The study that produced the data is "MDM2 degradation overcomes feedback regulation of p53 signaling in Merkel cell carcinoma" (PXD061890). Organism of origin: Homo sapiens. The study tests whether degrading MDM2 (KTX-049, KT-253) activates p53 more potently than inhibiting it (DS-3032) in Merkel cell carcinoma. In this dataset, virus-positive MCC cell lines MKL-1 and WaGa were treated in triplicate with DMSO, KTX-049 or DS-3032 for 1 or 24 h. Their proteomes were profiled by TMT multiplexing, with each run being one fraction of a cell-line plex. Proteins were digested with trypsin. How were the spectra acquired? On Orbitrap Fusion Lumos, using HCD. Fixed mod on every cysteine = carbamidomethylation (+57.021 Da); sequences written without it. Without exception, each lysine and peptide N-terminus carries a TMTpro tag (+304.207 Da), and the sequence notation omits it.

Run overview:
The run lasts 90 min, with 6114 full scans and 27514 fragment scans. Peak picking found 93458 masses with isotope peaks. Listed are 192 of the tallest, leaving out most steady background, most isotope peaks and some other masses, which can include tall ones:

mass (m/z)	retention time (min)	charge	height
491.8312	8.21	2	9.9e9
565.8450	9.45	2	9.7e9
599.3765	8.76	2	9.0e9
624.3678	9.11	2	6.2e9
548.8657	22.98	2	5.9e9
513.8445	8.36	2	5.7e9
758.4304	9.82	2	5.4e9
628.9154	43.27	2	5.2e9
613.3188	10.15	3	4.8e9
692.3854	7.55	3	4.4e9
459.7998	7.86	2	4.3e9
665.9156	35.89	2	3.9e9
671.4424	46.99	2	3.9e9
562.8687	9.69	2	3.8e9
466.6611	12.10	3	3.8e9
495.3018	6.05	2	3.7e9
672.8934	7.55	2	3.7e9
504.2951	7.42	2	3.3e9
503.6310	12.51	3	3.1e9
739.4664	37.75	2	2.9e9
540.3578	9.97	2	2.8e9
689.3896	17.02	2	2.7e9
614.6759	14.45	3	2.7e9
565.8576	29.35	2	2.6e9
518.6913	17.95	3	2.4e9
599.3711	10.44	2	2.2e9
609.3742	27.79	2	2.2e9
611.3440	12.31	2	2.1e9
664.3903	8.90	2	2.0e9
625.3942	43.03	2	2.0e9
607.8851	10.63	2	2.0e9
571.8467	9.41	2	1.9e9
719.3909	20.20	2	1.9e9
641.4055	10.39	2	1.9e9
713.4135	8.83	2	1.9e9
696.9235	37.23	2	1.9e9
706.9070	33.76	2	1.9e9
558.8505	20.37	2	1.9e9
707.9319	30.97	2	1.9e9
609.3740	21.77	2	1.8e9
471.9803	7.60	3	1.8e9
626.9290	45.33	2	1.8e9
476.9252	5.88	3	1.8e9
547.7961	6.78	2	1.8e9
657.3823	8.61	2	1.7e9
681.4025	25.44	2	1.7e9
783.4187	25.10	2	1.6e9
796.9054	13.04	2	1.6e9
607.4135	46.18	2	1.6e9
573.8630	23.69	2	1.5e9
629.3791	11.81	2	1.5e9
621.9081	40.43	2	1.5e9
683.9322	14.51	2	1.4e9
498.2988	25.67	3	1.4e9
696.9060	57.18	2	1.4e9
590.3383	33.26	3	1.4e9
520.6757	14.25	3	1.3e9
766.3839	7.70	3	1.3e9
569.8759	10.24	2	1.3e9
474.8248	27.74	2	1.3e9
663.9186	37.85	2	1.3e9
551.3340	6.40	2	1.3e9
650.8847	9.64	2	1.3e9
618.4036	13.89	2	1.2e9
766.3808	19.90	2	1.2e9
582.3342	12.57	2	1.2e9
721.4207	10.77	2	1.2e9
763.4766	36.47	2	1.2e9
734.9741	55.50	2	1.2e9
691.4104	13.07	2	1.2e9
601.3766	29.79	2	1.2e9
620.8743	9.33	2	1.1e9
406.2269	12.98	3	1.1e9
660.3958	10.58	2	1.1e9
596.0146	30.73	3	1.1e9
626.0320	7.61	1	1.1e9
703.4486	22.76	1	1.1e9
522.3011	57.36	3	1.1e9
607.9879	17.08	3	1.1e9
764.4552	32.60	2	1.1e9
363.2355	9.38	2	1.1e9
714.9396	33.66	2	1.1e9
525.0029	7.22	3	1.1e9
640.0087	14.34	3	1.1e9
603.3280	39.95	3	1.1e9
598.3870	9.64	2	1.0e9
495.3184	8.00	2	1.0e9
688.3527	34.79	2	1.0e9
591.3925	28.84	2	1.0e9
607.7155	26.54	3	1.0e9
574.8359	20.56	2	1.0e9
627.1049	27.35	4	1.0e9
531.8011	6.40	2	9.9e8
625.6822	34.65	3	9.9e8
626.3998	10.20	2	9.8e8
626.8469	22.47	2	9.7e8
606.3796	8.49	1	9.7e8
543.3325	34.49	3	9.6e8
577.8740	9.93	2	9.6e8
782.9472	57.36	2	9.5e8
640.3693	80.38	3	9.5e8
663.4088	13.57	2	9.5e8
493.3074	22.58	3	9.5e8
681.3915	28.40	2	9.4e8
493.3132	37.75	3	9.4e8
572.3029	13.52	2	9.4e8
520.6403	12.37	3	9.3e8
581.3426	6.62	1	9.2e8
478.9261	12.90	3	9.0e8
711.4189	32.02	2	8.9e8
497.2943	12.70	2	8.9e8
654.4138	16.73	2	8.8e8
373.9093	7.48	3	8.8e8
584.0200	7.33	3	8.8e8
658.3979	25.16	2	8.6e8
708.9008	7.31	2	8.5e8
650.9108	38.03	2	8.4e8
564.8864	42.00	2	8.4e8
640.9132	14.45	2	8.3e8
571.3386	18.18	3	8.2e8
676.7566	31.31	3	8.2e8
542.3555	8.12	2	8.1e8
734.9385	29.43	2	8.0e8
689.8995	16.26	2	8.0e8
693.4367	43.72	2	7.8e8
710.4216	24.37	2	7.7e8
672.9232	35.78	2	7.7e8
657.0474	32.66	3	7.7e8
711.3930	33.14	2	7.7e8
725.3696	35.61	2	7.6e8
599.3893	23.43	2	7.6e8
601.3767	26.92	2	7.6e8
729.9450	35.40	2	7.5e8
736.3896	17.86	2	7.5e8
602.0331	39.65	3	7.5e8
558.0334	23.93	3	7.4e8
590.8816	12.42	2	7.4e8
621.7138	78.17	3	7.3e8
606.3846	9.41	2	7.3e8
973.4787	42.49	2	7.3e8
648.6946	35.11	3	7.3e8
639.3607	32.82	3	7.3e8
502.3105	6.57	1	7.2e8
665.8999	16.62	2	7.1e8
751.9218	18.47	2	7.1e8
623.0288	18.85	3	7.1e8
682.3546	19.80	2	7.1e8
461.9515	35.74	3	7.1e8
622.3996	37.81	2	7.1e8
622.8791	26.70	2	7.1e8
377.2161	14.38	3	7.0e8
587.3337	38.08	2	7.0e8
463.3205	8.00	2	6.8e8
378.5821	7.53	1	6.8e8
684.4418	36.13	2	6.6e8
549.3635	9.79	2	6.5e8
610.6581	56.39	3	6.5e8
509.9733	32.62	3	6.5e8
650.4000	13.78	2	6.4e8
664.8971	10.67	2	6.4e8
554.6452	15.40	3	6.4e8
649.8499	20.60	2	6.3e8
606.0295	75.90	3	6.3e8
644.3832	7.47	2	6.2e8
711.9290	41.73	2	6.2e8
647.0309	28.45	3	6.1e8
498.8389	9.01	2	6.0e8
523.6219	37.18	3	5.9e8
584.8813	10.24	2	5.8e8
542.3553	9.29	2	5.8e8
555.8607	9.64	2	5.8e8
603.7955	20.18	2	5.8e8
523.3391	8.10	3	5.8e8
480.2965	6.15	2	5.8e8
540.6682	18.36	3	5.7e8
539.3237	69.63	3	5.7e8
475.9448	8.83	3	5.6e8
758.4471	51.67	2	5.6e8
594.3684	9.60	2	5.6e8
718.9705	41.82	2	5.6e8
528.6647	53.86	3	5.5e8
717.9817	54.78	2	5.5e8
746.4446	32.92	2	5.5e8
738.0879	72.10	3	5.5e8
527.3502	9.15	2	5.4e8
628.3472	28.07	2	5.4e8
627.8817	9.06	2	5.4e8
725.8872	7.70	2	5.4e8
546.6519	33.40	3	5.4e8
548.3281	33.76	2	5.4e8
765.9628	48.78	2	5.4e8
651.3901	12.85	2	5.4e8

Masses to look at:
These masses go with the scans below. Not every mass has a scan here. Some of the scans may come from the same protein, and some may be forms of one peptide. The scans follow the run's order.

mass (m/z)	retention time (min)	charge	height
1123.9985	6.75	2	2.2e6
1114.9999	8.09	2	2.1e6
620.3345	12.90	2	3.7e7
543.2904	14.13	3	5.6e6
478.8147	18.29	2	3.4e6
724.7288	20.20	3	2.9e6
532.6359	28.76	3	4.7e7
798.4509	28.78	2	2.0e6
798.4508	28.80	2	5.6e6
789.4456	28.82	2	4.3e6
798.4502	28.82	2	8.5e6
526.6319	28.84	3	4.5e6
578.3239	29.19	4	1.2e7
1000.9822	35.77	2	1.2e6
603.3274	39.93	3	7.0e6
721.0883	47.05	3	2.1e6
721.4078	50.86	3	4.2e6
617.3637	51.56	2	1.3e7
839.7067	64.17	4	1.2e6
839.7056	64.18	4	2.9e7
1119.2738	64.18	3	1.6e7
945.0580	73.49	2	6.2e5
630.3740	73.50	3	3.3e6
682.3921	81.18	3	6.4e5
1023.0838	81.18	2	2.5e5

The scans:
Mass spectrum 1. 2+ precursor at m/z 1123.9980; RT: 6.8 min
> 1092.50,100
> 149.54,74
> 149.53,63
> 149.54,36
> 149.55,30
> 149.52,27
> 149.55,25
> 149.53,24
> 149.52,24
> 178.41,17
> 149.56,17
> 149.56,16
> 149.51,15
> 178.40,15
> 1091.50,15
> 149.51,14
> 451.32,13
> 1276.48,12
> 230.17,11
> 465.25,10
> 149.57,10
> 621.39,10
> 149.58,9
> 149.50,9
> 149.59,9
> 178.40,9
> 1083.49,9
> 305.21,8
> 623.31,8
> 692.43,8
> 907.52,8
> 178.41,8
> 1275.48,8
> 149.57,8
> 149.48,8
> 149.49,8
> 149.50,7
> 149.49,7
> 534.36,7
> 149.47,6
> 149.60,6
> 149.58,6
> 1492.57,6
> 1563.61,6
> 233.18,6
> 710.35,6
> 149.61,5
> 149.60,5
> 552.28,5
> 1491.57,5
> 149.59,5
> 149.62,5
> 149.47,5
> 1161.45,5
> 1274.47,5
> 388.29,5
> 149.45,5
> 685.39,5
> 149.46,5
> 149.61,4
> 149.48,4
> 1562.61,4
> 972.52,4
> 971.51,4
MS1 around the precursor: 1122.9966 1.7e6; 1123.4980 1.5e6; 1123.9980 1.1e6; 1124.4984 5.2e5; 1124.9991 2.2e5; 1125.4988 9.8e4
Candidates:
1) CSASCCEDSQASM[Oxidation]K selected as M+2	0.75
2) something unlisted	0.25
Peak assignments: 305.21 tag ion | 451.32 y_1 | 465.25 b_1 | 534.36 y_2-CH4SO | 552.28 b_2 | 621.39 y_3-CH4SO | 623.31 b_3 | 685.39 y_3 | 692.43 y_4-CH4SO | 710.35 b_4 | 907.52 y_6-CH4SO | 971.51 y_6 | 972.52 y_6 13C | 1274.47 b_8 | 1275.48 b_8 13C | 1276.48 b_8 13C2

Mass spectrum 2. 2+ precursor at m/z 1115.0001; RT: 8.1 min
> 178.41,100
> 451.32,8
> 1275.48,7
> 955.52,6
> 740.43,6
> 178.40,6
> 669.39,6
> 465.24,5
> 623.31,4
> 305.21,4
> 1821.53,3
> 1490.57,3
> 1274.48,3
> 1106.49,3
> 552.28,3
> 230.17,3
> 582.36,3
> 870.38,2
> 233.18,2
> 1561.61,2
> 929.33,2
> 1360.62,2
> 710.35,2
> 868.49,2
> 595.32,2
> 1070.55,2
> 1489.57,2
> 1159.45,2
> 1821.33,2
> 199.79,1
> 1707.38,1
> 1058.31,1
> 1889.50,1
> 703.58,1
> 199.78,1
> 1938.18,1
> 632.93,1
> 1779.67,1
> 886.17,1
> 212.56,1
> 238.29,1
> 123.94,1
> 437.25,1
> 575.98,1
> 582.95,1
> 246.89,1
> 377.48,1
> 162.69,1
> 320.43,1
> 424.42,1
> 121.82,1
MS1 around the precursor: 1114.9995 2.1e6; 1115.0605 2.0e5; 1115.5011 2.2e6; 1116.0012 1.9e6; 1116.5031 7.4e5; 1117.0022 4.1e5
Candidates:
1) CSASCCEDSQASMK	0.99
Peak assignments: 305.21 tag ion | 437.25 a_1 | 451.32 y_1 | 465.24 b_1 | 552.28 b_2 | 582.36 y_2 | 595.32 a_3 | 623.31 b_3 | 669.39 y_3 | 710.35 b_4 | 740.43 y_4 | 868.49 y_5 | 870.38 b_5 | 955.52 y_6 | 1070.55 y_7 | 1106.49 precursor-NH3++ | 1159.45 b_7 | 1274.48 b_8 | 1489.57 b_10

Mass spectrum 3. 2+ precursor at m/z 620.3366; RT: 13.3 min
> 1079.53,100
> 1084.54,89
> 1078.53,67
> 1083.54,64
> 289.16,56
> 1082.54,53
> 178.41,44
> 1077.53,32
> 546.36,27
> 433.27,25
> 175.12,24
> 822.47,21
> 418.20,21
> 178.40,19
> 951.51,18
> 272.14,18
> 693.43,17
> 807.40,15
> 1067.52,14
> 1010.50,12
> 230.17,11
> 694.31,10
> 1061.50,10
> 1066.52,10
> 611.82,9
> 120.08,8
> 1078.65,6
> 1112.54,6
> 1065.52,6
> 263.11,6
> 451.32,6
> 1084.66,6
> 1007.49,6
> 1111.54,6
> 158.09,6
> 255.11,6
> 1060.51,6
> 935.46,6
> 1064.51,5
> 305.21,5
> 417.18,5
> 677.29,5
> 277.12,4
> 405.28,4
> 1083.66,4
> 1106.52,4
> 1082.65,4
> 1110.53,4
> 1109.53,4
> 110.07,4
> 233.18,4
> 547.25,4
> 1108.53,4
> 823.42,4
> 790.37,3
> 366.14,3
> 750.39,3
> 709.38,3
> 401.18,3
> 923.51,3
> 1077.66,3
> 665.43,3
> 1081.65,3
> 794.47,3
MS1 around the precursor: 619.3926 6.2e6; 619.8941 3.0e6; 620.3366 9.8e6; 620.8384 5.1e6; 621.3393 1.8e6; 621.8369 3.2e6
Candidates:
1) QIFEENR	0.99
Peak assignments: 120.08 F immonium | 158.09 y_1-NH3 | 175.12 y_1 | 272.14 y_2-NH3 | 289.16 y_2 | 305.21 tag ion | 401.18 y_3-NH3 | 405.28 a_1 | 418.20 y_3 | 433.27 b_1 | 546.36 b_2 | 547.25 y_4 | 611.82 precursor-NH3++ | 665.43 a_3 | 677.29 y_5-NH3 | 693.43 b_3 | 694.31 y_5 | 790.37 y_6-NH3 | 794.47 a_4 | 807.40 y_6 | 822.47 b_4 | 923.51 a_5 | 951.51 b_5

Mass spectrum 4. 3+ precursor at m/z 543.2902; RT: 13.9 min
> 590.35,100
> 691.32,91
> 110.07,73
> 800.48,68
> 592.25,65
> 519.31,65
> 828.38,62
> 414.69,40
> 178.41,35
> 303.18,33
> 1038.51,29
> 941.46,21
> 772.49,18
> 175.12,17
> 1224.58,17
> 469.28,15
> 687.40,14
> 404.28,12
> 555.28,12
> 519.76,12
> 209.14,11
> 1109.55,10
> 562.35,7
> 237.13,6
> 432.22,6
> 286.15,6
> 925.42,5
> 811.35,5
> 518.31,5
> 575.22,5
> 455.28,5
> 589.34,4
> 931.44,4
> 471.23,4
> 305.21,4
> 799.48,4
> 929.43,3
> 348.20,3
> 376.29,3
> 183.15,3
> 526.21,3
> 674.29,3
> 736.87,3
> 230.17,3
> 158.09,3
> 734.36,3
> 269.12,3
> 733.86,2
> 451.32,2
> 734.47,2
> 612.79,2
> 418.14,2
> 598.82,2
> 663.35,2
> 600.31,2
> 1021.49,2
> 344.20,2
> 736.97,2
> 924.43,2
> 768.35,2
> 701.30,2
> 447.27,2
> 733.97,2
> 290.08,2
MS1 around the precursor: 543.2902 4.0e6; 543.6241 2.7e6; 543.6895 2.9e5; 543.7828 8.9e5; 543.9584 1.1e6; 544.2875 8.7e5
Candidates:
1) VDAPLHVCEQR	0.99
Peak assignments: 110.07 H immonium | 158.09 y_1-NH3 | 175.12 y_1 | 209.14 HV-CO internal | 237.13 HV internal | 286.15 y_2-NH3 | 290.08 CE internal | 303.18 y_2 | 305.21 tag ion | 348.20 PLH internal | 376.29 a_1 | 404.28 b_1 | 414.69 y_6++ | 418.14 CEQ internal | 432.22 y_3 | 447.27 PLHV internal | 469.28 b_6++ | 471.23 y_7++ | 519.31 b_2 | 519.76 y_8++ | 526.21 HVCE internal | 555.28 y_9++ | 562.35 a_3 | 575.22 y_4-NH3 | 590.35 b_3 | 592.25 y_4 | 598.82 b_8++ | 612.79 y_10++ | 663.35 b_9++ | 674.29 y_5-NH3 | 687.40 b_4 | 691.32 y_5 | 772.49 a_5 | 800.48 b_5 | 811.35 y_6-NH3 | 828.38 y_6 | 941.46 y_7 | 1021.49 y_8-NH3 | 1038.51 y_8 | 1109.55 y_9 | 1224.58 y_10

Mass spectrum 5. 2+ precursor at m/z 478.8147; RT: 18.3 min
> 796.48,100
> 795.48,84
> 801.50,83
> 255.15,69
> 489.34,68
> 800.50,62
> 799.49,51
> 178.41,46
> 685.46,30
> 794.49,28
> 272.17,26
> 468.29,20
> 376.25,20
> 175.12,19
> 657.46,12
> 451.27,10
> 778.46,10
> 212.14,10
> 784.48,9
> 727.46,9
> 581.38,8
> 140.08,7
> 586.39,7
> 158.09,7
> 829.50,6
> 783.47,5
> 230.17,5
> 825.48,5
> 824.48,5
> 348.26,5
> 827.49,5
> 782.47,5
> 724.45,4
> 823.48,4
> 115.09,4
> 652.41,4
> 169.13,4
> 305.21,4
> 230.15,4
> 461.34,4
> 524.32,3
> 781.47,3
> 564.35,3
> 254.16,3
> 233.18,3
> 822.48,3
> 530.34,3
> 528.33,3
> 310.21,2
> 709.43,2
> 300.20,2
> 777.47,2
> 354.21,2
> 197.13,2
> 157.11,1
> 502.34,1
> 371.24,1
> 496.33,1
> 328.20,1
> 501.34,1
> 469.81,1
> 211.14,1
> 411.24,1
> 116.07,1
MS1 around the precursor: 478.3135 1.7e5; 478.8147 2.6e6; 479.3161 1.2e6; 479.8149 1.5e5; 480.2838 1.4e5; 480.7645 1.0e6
Candidates: no reliable match

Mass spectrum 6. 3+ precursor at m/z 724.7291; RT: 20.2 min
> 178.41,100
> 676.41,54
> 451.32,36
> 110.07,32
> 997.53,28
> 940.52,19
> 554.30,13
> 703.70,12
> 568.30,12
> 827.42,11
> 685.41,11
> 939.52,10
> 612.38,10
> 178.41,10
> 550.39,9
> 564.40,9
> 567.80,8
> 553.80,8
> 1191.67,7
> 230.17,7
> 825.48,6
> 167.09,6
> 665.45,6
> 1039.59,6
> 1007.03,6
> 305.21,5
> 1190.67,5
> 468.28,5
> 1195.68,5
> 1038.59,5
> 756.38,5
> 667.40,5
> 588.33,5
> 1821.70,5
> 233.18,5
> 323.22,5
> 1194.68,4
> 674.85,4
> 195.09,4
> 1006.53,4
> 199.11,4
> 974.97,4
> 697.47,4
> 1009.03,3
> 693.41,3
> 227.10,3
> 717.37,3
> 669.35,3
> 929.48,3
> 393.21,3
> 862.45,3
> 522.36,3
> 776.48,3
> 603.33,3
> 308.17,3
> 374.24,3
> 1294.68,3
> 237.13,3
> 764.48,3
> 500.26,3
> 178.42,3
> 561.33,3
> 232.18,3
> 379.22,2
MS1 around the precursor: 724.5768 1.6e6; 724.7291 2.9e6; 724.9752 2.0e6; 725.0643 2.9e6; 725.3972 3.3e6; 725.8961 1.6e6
Candidates:
1) YSNSALGHVNCTIK	0.99
Peak assignments: 110.07 H immonium | 305.21 tag ion | 308.17 LGH internal | 451.32 y_1 | 468.28 b_1 | 564.40 y_2 | 567.80 b_8++ | 568.30 b_8++ 13C | 588.33 y_7++ | 665.45 y_3 | 669.35 b_3 | 756.38 b_4 | 825.48 y_4 | 827.42 b_5 | 939.52 y_5 | 997.53 b_7 | 1038.59 y_6 | 1039.59 y_6 13C

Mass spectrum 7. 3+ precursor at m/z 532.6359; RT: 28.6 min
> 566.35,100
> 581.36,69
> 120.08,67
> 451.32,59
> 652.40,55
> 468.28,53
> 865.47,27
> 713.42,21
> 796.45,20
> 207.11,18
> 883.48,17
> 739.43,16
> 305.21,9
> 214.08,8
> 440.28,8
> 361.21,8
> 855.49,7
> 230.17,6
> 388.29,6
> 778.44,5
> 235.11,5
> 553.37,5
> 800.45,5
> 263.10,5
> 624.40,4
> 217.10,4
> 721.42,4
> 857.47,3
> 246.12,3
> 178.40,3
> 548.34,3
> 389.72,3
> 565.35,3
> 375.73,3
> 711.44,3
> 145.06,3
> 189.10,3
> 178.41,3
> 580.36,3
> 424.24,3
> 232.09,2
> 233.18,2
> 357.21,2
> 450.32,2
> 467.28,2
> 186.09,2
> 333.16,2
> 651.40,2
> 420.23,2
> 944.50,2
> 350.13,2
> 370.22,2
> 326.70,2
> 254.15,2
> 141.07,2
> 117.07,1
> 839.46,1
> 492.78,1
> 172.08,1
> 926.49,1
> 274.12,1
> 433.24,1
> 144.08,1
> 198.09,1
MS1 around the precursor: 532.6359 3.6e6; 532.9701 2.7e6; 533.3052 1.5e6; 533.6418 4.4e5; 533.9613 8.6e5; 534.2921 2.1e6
Candidates:
1) YLASGSFDK	0.99
Peak assignments: 117.07 SG-CO internal | 120.08 F immonium | 145.06 SG internal | 207.11 SF-CO internal | 214.08 SGS-H2O internal | 217.10 SF-H2O internal | 232.09 SGS internal | 235.11 SF internal | 263.10 FD internal | 305.21 tag ion | 350.13 SFD internal | 357.21 y_3++ | 420.23 y_5-H2O++ | 440.28 a_1 | 451.32 y_1 | 468.28 b_1 | 548.34 y_2-H2O | 553.37 a_2 | 566.35 y_2 | 581.36 b_2 | 624.40 a_3 | 652.40 b_3 | 711.44 a_4 | 713.42 y_3 | 721.42 b_4-H2O | 739.43 b_4 | 778.44 b_5-H2O | 796.45 b_5 | 800.45 y_4 | 839.46 y_5-H2O | 855.49 a_6 | 857.47 y_5 | 865.47 b_6-H2O | 883.48 b_6 | 926.49 y_6-H2O | 944.50 y_6

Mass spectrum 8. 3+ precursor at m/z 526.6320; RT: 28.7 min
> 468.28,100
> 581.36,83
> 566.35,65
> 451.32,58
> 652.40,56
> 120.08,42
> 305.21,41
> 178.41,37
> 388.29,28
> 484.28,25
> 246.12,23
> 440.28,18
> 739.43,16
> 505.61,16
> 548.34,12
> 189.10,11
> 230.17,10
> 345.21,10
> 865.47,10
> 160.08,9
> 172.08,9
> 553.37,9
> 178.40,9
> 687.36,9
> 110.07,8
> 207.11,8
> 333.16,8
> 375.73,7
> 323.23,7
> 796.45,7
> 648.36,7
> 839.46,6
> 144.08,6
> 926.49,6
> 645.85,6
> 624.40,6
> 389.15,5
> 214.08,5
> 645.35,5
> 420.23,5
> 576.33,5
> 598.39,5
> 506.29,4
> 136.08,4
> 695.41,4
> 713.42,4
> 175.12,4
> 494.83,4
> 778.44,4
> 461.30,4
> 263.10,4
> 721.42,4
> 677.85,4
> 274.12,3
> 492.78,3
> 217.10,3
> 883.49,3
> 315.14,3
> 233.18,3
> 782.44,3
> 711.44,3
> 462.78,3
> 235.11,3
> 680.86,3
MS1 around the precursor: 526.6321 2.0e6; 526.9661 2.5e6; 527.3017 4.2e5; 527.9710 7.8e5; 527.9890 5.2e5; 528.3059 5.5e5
Relative to scan 7, the neutral mass is about 18.01 Da lighter. Shared peaks include that scan's b_1, b_2, b_3, b_4, b_5, y_1, y_2 and y_3. Shifted by that mass: that scan's b_6 to 865.47, y_4 to 782.44, y_5 to 839.46, y_6 to 926.49.
Candidates:
1) YLASGS[Dehydrated]FDK	0.85
2) something unlisted	0.15
Peak assignments: 120.08 F immonium | 136.08 Y immonium | 189.10 S[Dehydrated]F-CO internal | 214.08 SGS[Dehydrated] internal | 217.10 S[Dehydrated]F internal | 235.11 FD-CO internal | 263.10 FD internal | 274.12 GS[Dehydrated]F internal | 305.21 tag ion | 389.15 GS[Dehydrated]FD internal | 420.23 y_5++ | 440.28 a_1 | 451.32 y_1 | 468.28 b_1 | 548.34 y_2-H2O | 553.37 a_2 | 566.35 y_2 | 581.36 b_2 | 624.40 a_3 | 652.40 b_3 | 695.41 y_3-H2O | 711.44 a_4 | 713.42 y_3 | 721.42 b_4-H2O | 739.43 b_4 | 778.44 b_5-H2O | 782.44 y_4 | 796.45 b_5 | 839.46 y_5 | 865.47 b_6 | 926.49 y_6

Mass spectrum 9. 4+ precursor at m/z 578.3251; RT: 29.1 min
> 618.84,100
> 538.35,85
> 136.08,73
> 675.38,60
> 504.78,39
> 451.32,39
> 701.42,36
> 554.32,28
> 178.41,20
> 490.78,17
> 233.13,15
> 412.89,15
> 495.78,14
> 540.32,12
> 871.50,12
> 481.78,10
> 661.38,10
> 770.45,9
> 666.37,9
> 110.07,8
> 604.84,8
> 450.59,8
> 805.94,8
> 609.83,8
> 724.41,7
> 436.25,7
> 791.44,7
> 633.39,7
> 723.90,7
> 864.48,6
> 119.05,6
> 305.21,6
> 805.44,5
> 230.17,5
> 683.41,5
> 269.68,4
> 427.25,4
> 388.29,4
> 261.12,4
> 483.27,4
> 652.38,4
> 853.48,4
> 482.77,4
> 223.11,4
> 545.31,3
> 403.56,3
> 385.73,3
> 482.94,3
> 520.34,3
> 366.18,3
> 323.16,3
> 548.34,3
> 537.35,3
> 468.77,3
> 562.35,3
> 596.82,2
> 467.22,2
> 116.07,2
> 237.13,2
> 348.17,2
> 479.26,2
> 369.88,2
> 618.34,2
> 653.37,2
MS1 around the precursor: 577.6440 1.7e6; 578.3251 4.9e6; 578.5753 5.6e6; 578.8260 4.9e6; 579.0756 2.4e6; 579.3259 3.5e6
Candidates:
1) GLSAHTHVELPYYSK	0.99
Peak assignments: 110.07 H immonium | 136.08 Y immonium | 233.13 PY-CO internal | 237.13 HV internal | 261.12 PY internal | 269.68 y_2++ | 305.21 tag ion | 348.17 HVE-H2O internal | 366.18 HVE internal | 369.88 b_8+++ | 385.73 b_5++ | 412.89 b_9+++ | 427.25 b_6-H2O++ | 436.25 b_6++ | 450.59 b_10+++ | 451.32 y_1 | 467.22 THVE internal | 479.26 HVEL internal | 482.94 b_11+++ | 483.27 b_11+++ 13C | 495.78 b_7-H2O++ | 504.78 b_7++ | 520.34 y_2-H2O | 538.35 y_2 | 545.31 b_8-H2O++ | 554.32 b_8++ | 562.35 b_3 | 609.83 b_9-H2O++ | 618.84 b_9++ | 633.39 b_4 | 666.37 b_10-H2O++ | 675.38 b_10++ | 683.41 y_3-H2O | 701.42 y_3 | 723.90 b_11++ | 724.41 b_11++ 13C | 770.45 b_5 | 805.44 b_12++ | 805.94 b_12++ 13C | 853.48 b_6-H2O | 864.48 y_4 | 871.50 b_6

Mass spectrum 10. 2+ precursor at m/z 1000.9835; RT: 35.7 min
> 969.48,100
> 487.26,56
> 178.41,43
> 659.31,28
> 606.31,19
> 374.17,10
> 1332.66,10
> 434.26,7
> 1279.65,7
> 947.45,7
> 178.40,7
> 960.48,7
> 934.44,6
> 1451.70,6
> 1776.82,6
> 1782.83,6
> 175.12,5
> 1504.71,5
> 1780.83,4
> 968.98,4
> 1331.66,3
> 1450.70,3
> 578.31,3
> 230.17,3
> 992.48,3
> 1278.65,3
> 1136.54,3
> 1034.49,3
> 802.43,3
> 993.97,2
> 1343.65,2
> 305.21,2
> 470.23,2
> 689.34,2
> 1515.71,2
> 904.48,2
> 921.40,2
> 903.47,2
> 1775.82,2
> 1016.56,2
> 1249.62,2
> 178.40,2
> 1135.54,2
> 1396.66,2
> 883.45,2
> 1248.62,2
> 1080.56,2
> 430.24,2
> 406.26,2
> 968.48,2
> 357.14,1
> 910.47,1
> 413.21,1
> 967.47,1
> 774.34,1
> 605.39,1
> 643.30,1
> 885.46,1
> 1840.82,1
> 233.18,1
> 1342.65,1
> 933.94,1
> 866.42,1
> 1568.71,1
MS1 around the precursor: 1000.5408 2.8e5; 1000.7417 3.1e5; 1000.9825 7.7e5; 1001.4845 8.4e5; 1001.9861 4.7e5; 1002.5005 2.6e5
Candidates:
1) EGDM[Oxidation]LTLFDGDGPSAR	0.99
Peak assignments: 175.12 y_1 | 305.21 tag ion | 357.14 DGPS internal | 406.26 a_1 | 413.21 y_4-NH3 | 430.24 y_4 | 434.26 b_1 | 470.23 y_5-NH3 | 487.26 y_5 | 578.31 a_3 | 606.31 b_3 | 659.31 y_7 | 689.34 b_4-CH4SO | 774.34 y_8 | 802.43 b_5-CH4SO | 866.42 b_5 | 903.47 b_6-CH4SO | 904.48 b_6-CH4SO 13C | 921.40 y_9 | 967.47 b_6 | 968.48 b_6 13C | 968.98 precursor-CH4SO++ | 1016.56 b_7-CH4SO | 1034.49 y_10 | 1080.56 b_7 | 1135.54 y_11 | 1248.62 y_12 | 1249.62 y_12 13C | 1278.65 b_9-CH4SO | 1331.66 y_13-CH4SO | 1342.65 b_9 | 1450.70 b_11-CH4SO

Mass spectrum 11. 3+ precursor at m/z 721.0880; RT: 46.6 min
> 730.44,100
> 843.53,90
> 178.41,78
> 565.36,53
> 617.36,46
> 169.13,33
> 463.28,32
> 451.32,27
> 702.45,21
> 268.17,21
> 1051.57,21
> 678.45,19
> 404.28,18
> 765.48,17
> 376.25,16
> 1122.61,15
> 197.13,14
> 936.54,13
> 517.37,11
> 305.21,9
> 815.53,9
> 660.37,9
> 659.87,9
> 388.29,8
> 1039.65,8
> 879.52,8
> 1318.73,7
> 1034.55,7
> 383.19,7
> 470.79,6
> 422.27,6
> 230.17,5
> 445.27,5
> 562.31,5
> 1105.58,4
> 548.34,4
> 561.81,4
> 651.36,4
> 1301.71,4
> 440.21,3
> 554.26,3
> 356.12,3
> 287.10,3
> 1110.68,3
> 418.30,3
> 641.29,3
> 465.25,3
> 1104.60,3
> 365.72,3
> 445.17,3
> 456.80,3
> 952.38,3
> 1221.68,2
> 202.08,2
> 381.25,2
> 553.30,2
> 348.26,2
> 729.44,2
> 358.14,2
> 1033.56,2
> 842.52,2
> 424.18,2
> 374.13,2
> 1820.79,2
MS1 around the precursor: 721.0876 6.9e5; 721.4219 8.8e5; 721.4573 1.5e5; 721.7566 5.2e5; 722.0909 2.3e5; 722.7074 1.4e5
Candidates:
1) ASPGLLPVAN[Deamidated]GNSLNK	0.99
Peak assignments: 169.13 PV-CO internal | 197.13 PV internal | 202.08 NS internal | 268.17 PGL internal | 287.10 N[Deamidated]GN internal | 305.21 tag ion | 348.26 a_1 | 358.14 AN[Deamidated]GN internal | 374.13 N[Deamidated]GNS internal | 376.25 b_1 | 381.25 PGLL internal | 383.19 PVAN[Deamidated] internal | 440.21 PVAN[Deamidated]G internal | 445.27 b_2-H2O | 451.32 y_1 | 463.28 b_2 | 548.34 y_2-NH3 | 553.30 y_8-NH3++ | 554.26 PVAN[Deamidated]GN internal | 561.81 y_8++ | 562.31 y_8++ 13C | 565.36 y_2 | 617.36 b_4 | 651.36 y_10-NH3++ | 659.87 y_10++ | 660.37 y_10++ 13C | 678.45 y_3 | 702.45 a_5 | 730.44 b_5 | 765.48 y_4 | 815.53 a_6 | 843.53 b_6 | 879.52 y_5 | 936.54 y_6 | 1033.56 y_7-H2O | 1034.55 y_7-NH3 | 1039.65 b_8 | 1051.57 y_7 | 1104.60 y_8-H2O | 1105.58 y_8-NH3 | 1110.68 b_9 | 1122.61 y_8 | 1221.68 y_9 | 1301.71 y_10-NH3 | 1318.73 y_10

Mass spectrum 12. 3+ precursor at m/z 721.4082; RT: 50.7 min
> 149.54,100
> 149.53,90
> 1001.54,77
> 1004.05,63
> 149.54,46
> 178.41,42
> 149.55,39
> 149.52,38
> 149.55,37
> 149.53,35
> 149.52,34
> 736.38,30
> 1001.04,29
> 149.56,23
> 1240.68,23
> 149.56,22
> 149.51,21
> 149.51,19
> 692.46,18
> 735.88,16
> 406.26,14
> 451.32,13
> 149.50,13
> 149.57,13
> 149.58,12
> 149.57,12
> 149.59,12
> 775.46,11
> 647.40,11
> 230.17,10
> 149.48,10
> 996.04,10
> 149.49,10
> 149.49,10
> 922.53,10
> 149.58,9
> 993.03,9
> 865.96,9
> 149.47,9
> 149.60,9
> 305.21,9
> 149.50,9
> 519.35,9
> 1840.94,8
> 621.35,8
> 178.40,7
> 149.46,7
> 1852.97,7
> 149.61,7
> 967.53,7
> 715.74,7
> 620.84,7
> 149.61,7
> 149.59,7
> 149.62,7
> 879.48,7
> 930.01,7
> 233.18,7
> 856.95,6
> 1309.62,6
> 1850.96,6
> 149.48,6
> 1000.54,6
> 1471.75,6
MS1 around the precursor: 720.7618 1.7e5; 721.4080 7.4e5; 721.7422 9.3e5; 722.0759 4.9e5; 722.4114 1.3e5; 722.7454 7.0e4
Candidates:
1) TLQQFPGGSIDLQK plus a sodium ion in place of a proton (+21.982 Da), site not determined	0.40
2) something unlisted	0.60
Peak assignments: 305.21 tag ion | 406.26 b_1 | 451.32 y_1 | 519.35 b_2 | 620.84 y_9++ | 621.35 y_9++ 13C | 647.40 b_3 | 692.46 y_3 | 715.74 precursor-NH3+++ | 775.46 b_4 | 922.53 b_5 | 1240.68 y_9

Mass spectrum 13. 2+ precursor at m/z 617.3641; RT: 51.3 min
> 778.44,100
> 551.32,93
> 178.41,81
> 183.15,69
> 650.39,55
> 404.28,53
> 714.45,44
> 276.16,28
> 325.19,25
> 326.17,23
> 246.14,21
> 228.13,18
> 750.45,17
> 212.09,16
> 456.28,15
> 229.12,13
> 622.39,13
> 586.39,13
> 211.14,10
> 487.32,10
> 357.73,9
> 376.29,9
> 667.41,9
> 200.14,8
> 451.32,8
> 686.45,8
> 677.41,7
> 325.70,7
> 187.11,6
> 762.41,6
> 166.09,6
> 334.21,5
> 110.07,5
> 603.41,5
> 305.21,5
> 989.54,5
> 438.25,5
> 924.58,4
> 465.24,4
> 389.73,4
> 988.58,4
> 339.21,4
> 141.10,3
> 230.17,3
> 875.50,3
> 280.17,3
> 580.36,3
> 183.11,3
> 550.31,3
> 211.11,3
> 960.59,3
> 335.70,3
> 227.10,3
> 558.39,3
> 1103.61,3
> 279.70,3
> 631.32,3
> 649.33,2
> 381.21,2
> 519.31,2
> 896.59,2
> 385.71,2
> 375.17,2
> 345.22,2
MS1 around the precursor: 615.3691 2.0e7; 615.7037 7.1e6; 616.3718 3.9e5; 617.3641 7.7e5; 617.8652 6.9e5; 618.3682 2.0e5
Candidates:
1) VM[Oxidation]VQPINL	0.99
Peak assignments: 183.15 PI-CO internal | 211.14 PI internal | 228.13 y_2-H2O | 229.12 y_2-NH3 | 246.14 y_2 | 305.21 tag ion | 325.19 VQP internal | 375.17 M[Oxidation]VQ internal | 376.29 a_1 | 404.28 b_1 | 456.28 y_4 | 487.32 b_2-CH4SO | 551.32 b_2 | 586.39 b_3-CH4SO | 622.39 a_3 | 650.39 b_3 | 714.45 b_4-CH4SO | 750.45 a_4 | 778.44 b_4 | 875.50 b_5 | 924.58 b_6-CH4SO | 960.59 a_6 | 988.58 b_6

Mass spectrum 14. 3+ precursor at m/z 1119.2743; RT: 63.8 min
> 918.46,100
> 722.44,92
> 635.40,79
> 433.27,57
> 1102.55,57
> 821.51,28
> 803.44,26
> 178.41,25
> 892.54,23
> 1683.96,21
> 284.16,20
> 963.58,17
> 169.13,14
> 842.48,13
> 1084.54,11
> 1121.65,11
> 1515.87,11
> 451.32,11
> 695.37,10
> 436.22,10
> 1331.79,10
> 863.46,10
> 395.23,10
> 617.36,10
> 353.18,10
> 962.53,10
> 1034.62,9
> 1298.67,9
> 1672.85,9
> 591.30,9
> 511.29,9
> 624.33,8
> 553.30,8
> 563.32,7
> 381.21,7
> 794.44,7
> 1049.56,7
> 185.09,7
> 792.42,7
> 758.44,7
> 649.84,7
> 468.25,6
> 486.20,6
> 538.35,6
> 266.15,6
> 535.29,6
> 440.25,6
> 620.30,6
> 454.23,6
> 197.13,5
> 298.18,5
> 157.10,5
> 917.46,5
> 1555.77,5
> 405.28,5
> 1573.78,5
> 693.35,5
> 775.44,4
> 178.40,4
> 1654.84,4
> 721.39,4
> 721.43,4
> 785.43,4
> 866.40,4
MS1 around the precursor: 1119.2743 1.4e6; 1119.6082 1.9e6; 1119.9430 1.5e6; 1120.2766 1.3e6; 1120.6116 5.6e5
Candidates:
1) QPSWDPSPVSSTVPAPSPLSAAAVSPSK	0.99
Peak assignments: 157.10 PS-CO internal | 169.13 PV-CO internal | 185.09 PS internal | 197.13 PV internal | 266.15 PAP internal | 284.16 SPV internal | 298.18 TVP internal | 353.18 PAPS internal | 381.21 PSPV internal | 395.23 PSPL internal | 405.28 a_1 | 433.27 b_1 | 440.25 PLSAA internal | 451.32 y_1 | 468.25 PSPVS internal | 486.20 PSWD internal | 511.29 PLSAAA internal | 538.35 y_2 | 553.30 PSPLSA internal | 563.32 PAPSPL internal | 617.36 b_3 | 635.40 y_3 | 722.44 y_4 | 758.44 y_13++ | 775.44 a_4 | 785.43 b_4-H2O | 803.44 b_4 | 821.51 y_5 | 842.48 y_15++ | 892.54 y_6 | 918.46 b_5 | 963.58 y_7 | 1034.62 y_8 | 1084.54 b_7-H2O | 1102.55 b_7 | 1121.65 y_9 | 1298.67 b_9 | 1331.79 y_11 | 1515.87 y_13 | 1555.77 b_12-H2O | 1573.78 b_12 | 1654.84 b_13-H2O | 1672.85 b_13 | 1683.96 y_15

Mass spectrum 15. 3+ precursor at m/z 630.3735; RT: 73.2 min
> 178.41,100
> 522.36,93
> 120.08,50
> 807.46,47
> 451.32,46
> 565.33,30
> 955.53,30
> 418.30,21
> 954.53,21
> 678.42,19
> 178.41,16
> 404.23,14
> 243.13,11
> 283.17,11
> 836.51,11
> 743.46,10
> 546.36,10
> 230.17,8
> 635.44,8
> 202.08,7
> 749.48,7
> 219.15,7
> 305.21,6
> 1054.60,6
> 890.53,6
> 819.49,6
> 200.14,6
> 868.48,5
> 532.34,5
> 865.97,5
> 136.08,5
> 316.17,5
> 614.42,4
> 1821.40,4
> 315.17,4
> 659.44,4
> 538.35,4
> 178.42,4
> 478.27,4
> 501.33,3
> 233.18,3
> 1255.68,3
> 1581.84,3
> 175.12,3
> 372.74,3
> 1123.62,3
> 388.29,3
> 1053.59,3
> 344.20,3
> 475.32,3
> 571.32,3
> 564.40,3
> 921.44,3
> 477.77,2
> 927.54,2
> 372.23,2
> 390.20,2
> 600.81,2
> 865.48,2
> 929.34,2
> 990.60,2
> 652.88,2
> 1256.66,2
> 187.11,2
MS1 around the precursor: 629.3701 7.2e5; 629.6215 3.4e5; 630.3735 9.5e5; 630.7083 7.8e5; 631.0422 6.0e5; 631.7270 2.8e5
Candidates:
1) LM[Oxidation]LEFVSNIAK	0.99
Peak assignments: 120.08 F immonium | 187.11 VS internal | 202.08 SN internal | 243.13 LE internal | 305.21 tag ion | 315.17 SNI internal | 390.20 LEF internal | 418.30 b_1 | 451.32 y_1 | 501.33 b_2-CH4SO | 522.36 y_2 | 565.33 b_2 | 614.42 b_3-CH4SO | 635.44 y_3 | 678.42 b_3 | 743.46 b_4-CH4SO | 749.48 y_4 | 807.46 b_4 | 819.49 y_5-NH3 | 836.51 y_5 | 890.53 b_5-CH4SO | 954.53 b_5 | 1053.59 b_6

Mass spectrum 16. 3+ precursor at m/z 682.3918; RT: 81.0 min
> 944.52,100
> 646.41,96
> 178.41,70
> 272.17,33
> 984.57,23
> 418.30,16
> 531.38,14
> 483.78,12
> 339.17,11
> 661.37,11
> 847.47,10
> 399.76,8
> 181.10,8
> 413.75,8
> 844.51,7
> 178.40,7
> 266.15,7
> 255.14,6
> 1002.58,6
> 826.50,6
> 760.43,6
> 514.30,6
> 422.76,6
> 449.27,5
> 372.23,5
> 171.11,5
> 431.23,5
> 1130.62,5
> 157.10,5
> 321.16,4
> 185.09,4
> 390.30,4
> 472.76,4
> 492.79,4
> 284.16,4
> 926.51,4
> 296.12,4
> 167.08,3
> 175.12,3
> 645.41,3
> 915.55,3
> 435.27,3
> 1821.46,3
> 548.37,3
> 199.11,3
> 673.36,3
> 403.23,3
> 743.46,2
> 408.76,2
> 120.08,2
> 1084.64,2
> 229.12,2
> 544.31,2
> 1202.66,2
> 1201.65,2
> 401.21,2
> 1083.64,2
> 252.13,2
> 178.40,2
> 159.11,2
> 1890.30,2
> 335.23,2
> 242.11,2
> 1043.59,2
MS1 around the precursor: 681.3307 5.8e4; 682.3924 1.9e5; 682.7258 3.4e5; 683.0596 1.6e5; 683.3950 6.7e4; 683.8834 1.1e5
Candidates:
1) ILDPTASVPSVFIEPR	0.99
Peak assignments: 120.08 F immonium | 157.10 PS-CO internal | 167.08 PS-H2O internal | 171.11 PT-CO internal | 175.12 y_1 | 181.10 PT-H2O internal | 185.09 PS internal | 199.11 PT internal | 229.12 LD internal | 255.14 y_2-NH3 | 266.15 SVP-H2O internal | 272.17 y_2 | 284.16 SVP internal | 390.30 a_1 | 401.21 y_3 | 418.30 b_1 | 431.23 PSVF internal | 472.76 y_8++ | 514.30 y_4 | 531.38 b_2 | 544.31 PSVFI internal | 646.41 b_3 | 661.37 y_5 | 673.36 PSVFIE internal | 743.46 b_4 | 760.43 y_6 | 826.50 b_5-H2O | 844.51 b_5 | 847.47 y_7 | 915.55 b_6 | 926.51 y_8-H2O | 944.52 y_8 | 984.57 b_7-H2O | 1002.58 b_7 | 1043.59 y_9 | 1083.64 b_8-H2O | 1084.64 b_8-H2O 13C | 1130.62 y_10 | 1201.65 y_11 | 1202.66 y_11 13C

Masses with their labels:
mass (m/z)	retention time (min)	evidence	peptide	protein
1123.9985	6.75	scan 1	CSASCCEDSQASM[Oxidation]K selected as M+2 (uncertain)	FAM136A, if the peptide is right
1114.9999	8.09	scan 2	CSASCCEDSQASMK	FAM136A
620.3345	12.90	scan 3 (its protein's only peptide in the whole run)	QIFEENR	TMEM208 (rests on one peptide)
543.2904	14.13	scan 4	VDAPLHVCEQR	PAPSS1
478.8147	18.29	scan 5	unknown	-
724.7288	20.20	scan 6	YSNSALGHVNCTIK	RTN4
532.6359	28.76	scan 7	YLASGSFDK	TBL1XR1 (or a close relative)
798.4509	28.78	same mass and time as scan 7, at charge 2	YLASGSFDK	TBL1XR1 (or a close relative)
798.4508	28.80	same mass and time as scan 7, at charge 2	YLASGSFDK	TBL1XR1 (or a close relative)
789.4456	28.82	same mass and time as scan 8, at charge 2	YLASGS[Dehydrated]FDK	TBL1XR1 (or a close relative)
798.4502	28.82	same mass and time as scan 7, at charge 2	YLASGSFDK	TBL1XR1 (or a close relative)
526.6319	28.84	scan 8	YLASGS[Dehydrated]FDK	TBL1XR1 (or a close relative)
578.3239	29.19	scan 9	GLSAHTHVELPYYSK	ORC5
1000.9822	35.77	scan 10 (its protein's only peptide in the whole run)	EGDM[Oxidation]LTLFDGDGPSAR	SEZ6L2 (rests on one peptide)
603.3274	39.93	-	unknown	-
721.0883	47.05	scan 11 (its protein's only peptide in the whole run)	ASPGLLPVAN[Deamidated]GNSLNK	MEF2D (rests on one peptide)
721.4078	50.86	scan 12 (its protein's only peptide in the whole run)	TLQQFPGGSIDLQK with a sodium ion in place of a proton (+21.982 Da); the site is not settled (only a guess)	ECHDC1, if the peptide is right (rests on one peptide)
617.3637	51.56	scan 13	VM[Oxidation]VQPINL	SNRPE
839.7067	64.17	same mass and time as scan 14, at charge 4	QPSWDPSPVSSTVPAPSPLSAAAVSPSK	RTN4
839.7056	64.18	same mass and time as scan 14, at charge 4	QPSWDPSPVSSTVPAPSPLSAAAVSPSK	RTN4
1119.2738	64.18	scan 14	QPSWDPSPVSSTVPAPSPLSAAAVSPSK	RTN4
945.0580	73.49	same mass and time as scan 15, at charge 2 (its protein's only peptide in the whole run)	LM[Oxidation]LEFVSNIAK	COCH (rests on one peptide)
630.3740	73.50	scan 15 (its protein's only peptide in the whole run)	LM[Oxidation]LEFVSNIAK	COCH (rests on one peptide)
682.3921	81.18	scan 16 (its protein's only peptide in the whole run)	ILDPTASVPSVFIEPR	KIAA1549 (rests on one peptide)
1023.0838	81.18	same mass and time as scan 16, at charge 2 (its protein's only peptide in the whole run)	ILDPTASVPSVFIEPR	KIAA1549 (rests on one peptide)

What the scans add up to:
- Scans 6 and 14: 2 peptides of Reticulon-4 (RTN4, Q9NQC3). These scans cover residues 105-132 and 1091-1104 of its 1192 residues.